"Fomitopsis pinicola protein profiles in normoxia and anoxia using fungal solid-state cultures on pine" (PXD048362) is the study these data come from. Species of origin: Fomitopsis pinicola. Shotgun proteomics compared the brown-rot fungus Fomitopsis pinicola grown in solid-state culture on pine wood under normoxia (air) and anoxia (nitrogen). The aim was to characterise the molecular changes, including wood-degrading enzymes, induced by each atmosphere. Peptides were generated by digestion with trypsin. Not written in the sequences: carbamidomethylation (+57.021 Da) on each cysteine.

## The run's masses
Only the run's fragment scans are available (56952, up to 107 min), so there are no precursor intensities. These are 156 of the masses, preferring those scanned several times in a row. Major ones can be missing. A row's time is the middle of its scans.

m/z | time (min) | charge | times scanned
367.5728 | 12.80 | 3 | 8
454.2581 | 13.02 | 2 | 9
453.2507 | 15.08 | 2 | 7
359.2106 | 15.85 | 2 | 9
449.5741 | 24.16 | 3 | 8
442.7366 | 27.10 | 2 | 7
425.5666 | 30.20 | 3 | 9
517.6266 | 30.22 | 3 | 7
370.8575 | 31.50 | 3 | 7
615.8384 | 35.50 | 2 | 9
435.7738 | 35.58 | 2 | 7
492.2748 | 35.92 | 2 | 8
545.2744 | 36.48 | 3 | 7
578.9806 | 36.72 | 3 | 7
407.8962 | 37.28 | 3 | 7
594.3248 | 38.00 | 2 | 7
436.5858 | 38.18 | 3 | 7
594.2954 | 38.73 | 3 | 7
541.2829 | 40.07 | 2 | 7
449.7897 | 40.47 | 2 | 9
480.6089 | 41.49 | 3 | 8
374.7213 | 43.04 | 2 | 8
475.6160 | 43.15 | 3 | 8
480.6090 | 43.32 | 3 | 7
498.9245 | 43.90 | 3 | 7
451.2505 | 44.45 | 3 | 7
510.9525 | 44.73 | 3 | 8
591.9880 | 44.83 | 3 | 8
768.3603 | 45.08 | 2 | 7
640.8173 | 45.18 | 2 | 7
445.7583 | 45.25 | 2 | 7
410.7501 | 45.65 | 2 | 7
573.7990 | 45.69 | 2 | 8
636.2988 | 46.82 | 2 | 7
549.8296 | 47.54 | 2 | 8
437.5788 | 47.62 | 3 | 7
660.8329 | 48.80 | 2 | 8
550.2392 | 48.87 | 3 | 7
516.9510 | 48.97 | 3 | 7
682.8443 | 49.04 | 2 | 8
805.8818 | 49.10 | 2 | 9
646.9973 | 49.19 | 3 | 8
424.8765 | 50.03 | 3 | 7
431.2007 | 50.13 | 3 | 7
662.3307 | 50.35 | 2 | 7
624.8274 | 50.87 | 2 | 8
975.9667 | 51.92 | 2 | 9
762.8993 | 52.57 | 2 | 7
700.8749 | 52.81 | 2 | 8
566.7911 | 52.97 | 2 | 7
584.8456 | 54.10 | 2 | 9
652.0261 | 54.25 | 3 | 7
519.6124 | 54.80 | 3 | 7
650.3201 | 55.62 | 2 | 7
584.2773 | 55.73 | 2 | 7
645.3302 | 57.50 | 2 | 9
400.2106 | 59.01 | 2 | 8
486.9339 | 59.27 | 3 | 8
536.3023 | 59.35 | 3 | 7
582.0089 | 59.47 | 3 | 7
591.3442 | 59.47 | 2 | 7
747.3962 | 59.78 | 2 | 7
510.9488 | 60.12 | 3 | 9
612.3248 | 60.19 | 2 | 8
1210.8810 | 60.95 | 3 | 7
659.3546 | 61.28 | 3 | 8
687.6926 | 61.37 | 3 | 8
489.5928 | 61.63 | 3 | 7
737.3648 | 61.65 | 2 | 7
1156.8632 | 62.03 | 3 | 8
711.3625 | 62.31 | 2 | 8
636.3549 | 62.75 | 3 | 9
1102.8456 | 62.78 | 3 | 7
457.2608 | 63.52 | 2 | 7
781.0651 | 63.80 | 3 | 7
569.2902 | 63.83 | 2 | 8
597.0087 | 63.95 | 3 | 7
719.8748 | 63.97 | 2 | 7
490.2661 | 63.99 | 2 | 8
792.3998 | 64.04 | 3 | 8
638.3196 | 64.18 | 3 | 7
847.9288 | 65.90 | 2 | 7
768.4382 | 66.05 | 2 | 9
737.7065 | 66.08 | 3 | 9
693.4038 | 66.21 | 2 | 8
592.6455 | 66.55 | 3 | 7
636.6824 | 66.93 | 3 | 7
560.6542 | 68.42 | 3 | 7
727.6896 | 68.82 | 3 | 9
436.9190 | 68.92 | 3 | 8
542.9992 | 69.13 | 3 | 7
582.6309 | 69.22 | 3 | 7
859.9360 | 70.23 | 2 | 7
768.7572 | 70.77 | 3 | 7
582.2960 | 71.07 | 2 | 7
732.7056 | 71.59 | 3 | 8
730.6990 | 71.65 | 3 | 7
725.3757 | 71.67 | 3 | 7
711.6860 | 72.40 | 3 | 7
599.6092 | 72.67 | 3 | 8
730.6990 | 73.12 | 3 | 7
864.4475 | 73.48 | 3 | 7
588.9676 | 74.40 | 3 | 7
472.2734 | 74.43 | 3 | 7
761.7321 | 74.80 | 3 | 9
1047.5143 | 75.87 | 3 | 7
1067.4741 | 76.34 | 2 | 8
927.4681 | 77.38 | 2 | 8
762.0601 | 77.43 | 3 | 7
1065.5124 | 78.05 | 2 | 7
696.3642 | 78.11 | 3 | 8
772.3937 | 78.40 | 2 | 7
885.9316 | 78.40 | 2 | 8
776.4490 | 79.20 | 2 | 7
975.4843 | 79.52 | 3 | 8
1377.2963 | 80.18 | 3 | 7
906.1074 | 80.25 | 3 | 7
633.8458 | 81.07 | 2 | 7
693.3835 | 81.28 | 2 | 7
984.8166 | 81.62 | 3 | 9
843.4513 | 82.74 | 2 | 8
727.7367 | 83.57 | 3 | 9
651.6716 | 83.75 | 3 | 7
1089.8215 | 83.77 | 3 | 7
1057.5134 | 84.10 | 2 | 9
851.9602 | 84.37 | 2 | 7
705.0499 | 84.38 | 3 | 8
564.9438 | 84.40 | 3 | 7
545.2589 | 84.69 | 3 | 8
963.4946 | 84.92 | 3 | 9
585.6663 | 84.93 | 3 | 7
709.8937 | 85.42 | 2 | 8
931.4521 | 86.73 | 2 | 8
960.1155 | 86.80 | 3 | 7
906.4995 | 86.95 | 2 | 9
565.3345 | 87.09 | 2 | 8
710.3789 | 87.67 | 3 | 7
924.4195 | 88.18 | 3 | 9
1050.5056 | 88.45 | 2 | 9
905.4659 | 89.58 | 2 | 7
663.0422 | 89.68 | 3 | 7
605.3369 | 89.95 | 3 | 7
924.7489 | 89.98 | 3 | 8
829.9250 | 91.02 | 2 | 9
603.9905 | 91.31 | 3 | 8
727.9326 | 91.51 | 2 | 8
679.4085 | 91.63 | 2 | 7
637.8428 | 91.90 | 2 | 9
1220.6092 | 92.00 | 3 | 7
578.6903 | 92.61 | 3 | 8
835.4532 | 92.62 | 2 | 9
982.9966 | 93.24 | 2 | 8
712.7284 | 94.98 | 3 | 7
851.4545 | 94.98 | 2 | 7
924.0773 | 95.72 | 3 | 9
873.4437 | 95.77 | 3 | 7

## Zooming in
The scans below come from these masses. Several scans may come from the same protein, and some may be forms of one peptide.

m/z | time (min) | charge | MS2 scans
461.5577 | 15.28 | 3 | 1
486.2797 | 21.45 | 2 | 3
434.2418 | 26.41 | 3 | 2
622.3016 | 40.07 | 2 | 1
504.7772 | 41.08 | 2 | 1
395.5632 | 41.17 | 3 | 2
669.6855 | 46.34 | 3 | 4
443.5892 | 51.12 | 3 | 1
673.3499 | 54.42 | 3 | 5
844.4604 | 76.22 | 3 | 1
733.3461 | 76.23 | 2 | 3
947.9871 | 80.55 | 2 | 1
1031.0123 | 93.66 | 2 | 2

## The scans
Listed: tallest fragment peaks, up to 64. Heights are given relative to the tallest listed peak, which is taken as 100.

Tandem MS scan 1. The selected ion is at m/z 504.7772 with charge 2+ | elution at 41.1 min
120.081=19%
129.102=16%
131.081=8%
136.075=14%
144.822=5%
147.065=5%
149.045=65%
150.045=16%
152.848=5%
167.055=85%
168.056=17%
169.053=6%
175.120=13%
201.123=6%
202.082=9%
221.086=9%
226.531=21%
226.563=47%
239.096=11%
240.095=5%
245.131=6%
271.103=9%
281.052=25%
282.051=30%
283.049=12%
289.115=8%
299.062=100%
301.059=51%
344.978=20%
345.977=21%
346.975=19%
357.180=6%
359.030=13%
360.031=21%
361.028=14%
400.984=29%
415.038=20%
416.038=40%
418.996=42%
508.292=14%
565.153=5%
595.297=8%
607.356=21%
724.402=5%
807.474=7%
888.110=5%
Assignment: SNSLVGIYR (confidence 90%)
Source protein: Structural maintenance of chromosomes protein (FOMPIDRAFT_1038255, S8F320, Fomitopsis schrenkii)
Peak labels: 175.120 -> y_1 | 508.292 -> y_4 | 607.356 -> y_5 | 807.474 -> y_7 | 202.082 -> b_2 | 289.115 -> b_3 | 271.103 -> b_3-H2O | 136.075 -> Imm-Y

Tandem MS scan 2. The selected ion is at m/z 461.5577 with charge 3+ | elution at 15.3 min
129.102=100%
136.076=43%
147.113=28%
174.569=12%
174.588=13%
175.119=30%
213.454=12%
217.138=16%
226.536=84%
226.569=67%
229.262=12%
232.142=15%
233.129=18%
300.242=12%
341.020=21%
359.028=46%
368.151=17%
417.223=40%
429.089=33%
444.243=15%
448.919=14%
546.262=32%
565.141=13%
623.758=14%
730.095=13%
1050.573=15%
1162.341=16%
Assignment: no confident match

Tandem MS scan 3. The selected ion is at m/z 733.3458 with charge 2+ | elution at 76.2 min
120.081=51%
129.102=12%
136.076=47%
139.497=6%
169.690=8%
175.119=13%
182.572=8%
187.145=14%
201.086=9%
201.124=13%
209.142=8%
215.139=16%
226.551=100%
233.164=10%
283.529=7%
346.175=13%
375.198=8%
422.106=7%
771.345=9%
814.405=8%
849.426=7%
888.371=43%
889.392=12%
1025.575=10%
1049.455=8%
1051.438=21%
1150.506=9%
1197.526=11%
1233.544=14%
Assignment: KDEEWAEYVTVP (confidence 90%)
Source protein: Pyridoxamine 5'-phosphate oxidase Alr4036 family FMN-binding domain-containing protein (FOMPIDRAFT_1042770, S8E380, Fomitopsis schrenkii)
Peak labels: 215.139 -> y_2 | 888.371 -> b_7 | 1051.438 -> b_8 | 1150.506 -> b_9 | 1233.544 -> b_10-H2O | 136.076 -> Imm-Y

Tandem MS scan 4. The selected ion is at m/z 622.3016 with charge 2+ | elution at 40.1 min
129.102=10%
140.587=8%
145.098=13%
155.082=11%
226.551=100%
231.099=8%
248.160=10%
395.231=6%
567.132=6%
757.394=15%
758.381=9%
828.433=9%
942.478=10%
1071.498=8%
Assignment: ATENATFNFTK (confidence 99%)
Source protein: Structural maintenance of chromosomes protein (FOMPIDRAFT_1038255, S8F320, Fomitopsis schrenkii)
Peak labels: 248.160 -> y_2 | 395.231 -> y_3 | 757.394 -> y_6 | 828.433 -> y_7 | 942.478 -> y_8 | 1071.498 -> y_9 | 129.102 -> y_1-H2O | 155.082 -> b_2-H2O | 145.098 -> a_2

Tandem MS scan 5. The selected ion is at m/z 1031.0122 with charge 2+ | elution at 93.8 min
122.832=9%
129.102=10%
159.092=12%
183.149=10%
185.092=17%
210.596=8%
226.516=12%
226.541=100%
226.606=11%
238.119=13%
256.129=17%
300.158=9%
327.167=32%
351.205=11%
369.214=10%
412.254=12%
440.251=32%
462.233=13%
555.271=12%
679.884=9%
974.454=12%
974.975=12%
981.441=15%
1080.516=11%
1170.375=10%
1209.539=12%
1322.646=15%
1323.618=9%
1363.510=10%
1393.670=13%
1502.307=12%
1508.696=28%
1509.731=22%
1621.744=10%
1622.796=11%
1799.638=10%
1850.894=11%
Assignment: none found

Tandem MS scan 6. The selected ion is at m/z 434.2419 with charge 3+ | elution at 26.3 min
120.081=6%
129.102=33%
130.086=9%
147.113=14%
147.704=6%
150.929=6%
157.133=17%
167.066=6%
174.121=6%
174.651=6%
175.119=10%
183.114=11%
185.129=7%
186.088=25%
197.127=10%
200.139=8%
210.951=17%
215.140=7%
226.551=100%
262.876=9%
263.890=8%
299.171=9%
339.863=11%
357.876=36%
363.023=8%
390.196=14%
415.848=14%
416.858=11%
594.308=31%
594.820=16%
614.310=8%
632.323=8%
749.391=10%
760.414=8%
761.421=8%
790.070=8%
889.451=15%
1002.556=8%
Assignment: IANLEKEINEK (confidence 99%)
Source protein: Structural maintenance of chromosomes protein (FOMPIDRAFT_1038255, S8F320, Fomitopsis schrenkii)
Peak labels: 147.113 -> y_1 | 390.196 -> y_3 | 632.323 -> y_5 | 760.414 -> y_6 | 889.451 -> y_7 | 1002.556 -> y_8 | 594.308 -> y_10 2+ | 185.129 -> b_2 | 299.171 -> b_3 | 129.102 -> y_1-H2O | 130.086 -> y_1-NH3 | 614.310 -> y_5-H2O | 157.133 -> a_2

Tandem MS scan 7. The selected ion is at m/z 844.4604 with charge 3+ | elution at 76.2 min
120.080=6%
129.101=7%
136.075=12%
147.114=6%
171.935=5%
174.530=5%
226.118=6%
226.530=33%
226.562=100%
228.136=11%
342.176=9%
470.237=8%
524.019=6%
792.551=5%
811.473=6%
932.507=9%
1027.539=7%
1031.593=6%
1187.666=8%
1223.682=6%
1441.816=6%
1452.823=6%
Assignment: LNNQVVTYSAYNAALVSHNILVK (confidence 90%)
Source protein: Structural maintenance of chromosomes protein (FOMPIDRAFT_1038255, S8F320, Fomitopsis schrenkii)
Peak labels: 147.114 -> y_1 | 1441.816 -> y_13 | 932.507 -> y_17 2+ | 228.136 -> b_2 | 342.176 -> b_3 | 470.237 -> b_4 | 129.101 -> y_1-H2O | 136.075 -> Imm-Y

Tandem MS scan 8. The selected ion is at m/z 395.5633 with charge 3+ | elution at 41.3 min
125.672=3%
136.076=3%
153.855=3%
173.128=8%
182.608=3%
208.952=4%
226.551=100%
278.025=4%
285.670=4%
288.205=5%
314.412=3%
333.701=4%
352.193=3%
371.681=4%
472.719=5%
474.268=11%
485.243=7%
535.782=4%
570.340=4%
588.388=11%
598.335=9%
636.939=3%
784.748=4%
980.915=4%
Assignment: VRDNLLGELR (confidence 90%)
Source protein: Structural maintenance of chromosomes protein (FOMPIDRAFT_1038255, S8F320, Fomitopsis schrenkii)
Peak labels: 288.205 -> y_2 | 474.268 -> y_4 | 485.243 -> b_4 | 598.335 -> b_5 | 285.670 -> y_5-NH3 2+

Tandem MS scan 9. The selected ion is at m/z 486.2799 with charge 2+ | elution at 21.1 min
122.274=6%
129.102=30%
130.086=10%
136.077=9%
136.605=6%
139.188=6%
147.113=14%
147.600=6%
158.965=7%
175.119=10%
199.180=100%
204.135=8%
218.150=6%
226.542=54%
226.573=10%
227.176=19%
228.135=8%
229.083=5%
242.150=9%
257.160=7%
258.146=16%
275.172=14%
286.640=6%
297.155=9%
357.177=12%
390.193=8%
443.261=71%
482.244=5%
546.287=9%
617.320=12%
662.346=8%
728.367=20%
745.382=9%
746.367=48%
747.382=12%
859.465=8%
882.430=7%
Assignment: LLQAGVDQK (confidence 99%)
Source protein: Structural maintenance of chromosomes protein (FOMPIDRAFT_1038255, S8F320, Fomitopsis schrenkii)
Peak labels: 147.113 -> y_1 | 275.172 -> y_2 | 390.193 -> y_3 | 546.287 -> y_5 | 617.320 -> y_6 | 745.382 -> y_7 | 227.176 -> b_2 | 129.102 -> y_1-H2O | 130.086 -> y_1-NH3 | 257.160 -> y_2-H2O | 258.146 -> y_2-NH3 | 728.367 -> y_7-NH3 | 199.180 -> a_2 | 228.135 -> internal-AGV

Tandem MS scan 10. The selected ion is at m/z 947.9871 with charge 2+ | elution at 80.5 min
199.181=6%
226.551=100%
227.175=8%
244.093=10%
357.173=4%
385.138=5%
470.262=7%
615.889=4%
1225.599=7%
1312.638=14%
Assignment: LIDQISGSLELASEYEK (confidence 90%)
Source protein: Structural maintenance of chromosomes protein (FOMPIDRAFT_1038255, S8F320, Fomitopsis schrenkii)
Peak labels: 1225.599 -> y_11 | 1312.638 -> y_12 | 227.175 -> b_2 | 470.262 -> b_4 | 199.181 -> a_2

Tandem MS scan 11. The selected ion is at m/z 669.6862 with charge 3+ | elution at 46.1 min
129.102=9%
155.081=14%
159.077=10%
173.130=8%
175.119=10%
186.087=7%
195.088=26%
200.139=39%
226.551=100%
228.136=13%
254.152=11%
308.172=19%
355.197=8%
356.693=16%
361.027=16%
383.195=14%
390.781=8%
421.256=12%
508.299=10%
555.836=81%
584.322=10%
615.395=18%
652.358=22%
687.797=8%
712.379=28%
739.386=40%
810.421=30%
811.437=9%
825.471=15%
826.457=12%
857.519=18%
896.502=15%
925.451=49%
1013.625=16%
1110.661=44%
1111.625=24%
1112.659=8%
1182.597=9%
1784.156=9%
Assignment: GHILYQLASVDASGSPHVR (confidence 99%)
Source protein: Pyridoxamine 5'-phosphate oxidase Alr4036 family FMN-binding domain-containing protein (FOMPIDRAFT_1042770, S8E380, Fomitopsis schrenkii)
Peak labels: 175.119 -> y_1 | 508.299 -> y_4 | 652.358 -> y_6 | 739.386 -> y_7 | 810.421 -> y_8 | 925.451 -> y_9 | 1182.597 -> y_12 | 195.088 -> b_2 | 308.172 -> b_3 | 421.256 -> b_4 | 584.322 -> b_5 | 712.379 -> b_6 | 356.693 -> b_6 2+ | 825.471 -> b_7 | 896.502 -> b_8

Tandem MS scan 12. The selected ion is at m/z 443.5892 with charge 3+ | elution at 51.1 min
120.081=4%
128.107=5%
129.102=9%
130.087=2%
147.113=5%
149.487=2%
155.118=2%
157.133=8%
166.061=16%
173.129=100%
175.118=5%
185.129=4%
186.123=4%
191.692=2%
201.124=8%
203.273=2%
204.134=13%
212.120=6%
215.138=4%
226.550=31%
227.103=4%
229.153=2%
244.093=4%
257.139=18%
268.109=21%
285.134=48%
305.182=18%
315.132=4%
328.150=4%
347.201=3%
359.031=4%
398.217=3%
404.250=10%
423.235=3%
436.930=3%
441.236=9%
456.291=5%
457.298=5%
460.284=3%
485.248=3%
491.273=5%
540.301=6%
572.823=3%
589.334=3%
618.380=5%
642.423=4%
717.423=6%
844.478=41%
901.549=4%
Assignment: ALDQALKEIATR (confidence 90%)
Source protein: Structural maintenance of chromosomes protein (FOMPIDRAFT_1038255, S8F320, Fomitopsis schrenkii)
Peak labels: 175.118 -> y_1 | 347.201 -> y_3 | 460.284 -> y_4 | 589.334 -> y_5 | 717.423 -> y_6 | 901.549 -> y_8 | 572.823 -> y_10 2+ | 185.129 -> b_2 | 157.133 -> a_2
Another precursor seems to contribute: SLFHPETLVTGK/3 at m/z 443.58, with 147.113 -> y_1 | 201.124 -> b_2 | 204.134 -> y_2 | 305.182 -> y_3 | 404.250 -> y_4 | 485.248 -> b_4 | 618.380 -> y_6 | 844.478 -> y_8

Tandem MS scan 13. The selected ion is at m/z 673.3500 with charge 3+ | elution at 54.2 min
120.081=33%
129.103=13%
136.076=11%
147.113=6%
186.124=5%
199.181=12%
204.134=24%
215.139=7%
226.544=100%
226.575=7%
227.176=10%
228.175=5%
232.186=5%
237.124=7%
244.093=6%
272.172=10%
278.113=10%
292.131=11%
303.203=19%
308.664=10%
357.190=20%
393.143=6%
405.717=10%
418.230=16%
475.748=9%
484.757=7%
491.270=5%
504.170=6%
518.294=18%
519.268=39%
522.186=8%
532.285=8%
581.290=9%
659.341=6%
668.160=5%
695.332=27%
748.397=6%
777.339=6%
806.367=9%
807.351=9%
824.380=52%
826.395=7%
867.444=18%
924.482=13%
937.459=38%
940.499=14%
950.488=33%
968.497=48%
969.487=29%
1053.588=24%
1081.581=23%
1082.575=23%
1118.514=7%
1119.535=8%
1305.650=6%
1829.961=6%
Assignment: SGFARPPPGTIIENYDVGK (confidence 99%)
Source protein: Pyridoxamine 5'-phosphate oxidase Alr4036 family FMN-binding domain-containing protein (FOMPIDRAFT_1042770, S8E380, Fomitopsis schrenkii)
Peak labels: 147.113 -> y_1 | 204.134 -> y_2 | 303.203 -> y_3 | 418.230 -> y_4 | 581.290 -> y_5 | 695.332 -> y_6 | 824.380 -> y_7 | 937.459 -> y_8 | 292.131 -> b_3 | 519.268 -> b_5 | 308.664 -> b_6 2+ | 357.190 -> b_7 2+ | 405.717 -> b_8 2+ | 867.444 -> b_9 | 968.497 -> b_10 | 484.757 -> b_10 2+ | 1081.581 -> b_11 | 129.103 -> y_1-H2O | 186.124 -> y_2-H2O | 806.367 -> y_7-H2O | 807.351 -> y_7-NH3 | 950.488 -> b_10-H2O | 475.748 -> b_10-H2O 2+ | 532.285 -> b_11-H2O 2+ | 491.270 -> a_5 | 940.499 -> a_10 | 1053.588 -> a_11 | 199.181 -> internal-II-CO | 215.139 -> internal-TI | 227.176 -> internal-II | 244.093 -> internal-EN | 278.113 -> internal-NY | 393.143 -> internal-NYD | 522.186 -> internal-ENYD | 120.081 -> Imm-F | 136.076 -> Imm-Y | 1082.575 -> b_11 isotope

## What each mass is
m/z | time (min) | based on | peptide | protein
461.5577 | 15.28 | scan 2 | unknown | -
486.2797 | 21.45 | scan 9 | LLQAGVDQK | Structural maintenance of chromosomes protein (S8F320)
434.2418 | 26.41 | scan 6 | IANLEKEINEK | Structural maintenance of chromosomes protein (S8F320)
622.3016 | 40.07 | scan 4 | ATENATFNFTK | Structural maintenance of chromosomes protein (S8F320)
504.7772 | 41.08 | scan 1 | SNSLVGIYR | Structural maintenance of chromosomes protein (S8F320)
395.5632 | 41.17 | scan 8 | VRDNLLGELR | Structural maintenance of chromosomes protein (S8F320)
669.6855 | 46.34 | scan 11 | GHILYQLASVDASGSPHVR | Pyridoxamine 5'-phosphate oxidase Alr4036 family FMN-binding domain-containing protein (S8E380)
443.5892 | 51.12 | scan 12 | ALDQALKEIATR | Structural maintenance of chromosomes protein (S8F320)
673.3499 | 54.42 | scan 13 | SGFARPPPGTIIENYDVGK | Pyridoxamine 5'-phosphate oxidase Alr4036 family FMN-binding domain-containing protein (S8E380)
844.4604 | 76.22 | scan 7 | LNNQVVTYSAYNAALVSHNILVK | Structural maintenance of chromosomes protein (S8F320)
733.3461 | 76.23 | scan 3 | KDEEWAEYVTVP | Pyridoxamine 5'-phosphate oxidase Alr4036 family FMN-binding domain-containing protein (S8E380)
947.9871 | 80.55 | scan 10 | LIDQISGSLELASEYEK | Structural maintenance of chromosomes protein (S8F320)
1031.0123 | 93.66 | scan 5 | unknown | -

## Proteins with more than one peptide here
- Scans 1, 4, 6, 7, 8, 9, 10 and 12: 8 peptides of Structural maintenance of chromosomes protein (FOMPIDRAFT_1038255, S8F320, Fomitopsis schrenkii). These scans cover residues 126-148, 173-189, 197-207, 482-492, 500-508, 691-700, 916-927 and 1211-1219 of its 1238 residues.
- Scans 3, 11 and 13: 3 peptides of Pyridoxamine 5'-phosphate oxidase Alr4036 family FMN-binding domain-containing protein (FOMPIDRAFT_1042770, S8E380, Fomitopsis schrenkii). These scans cover residues 22-40, 147-165 and 221-232 of its 232 residues.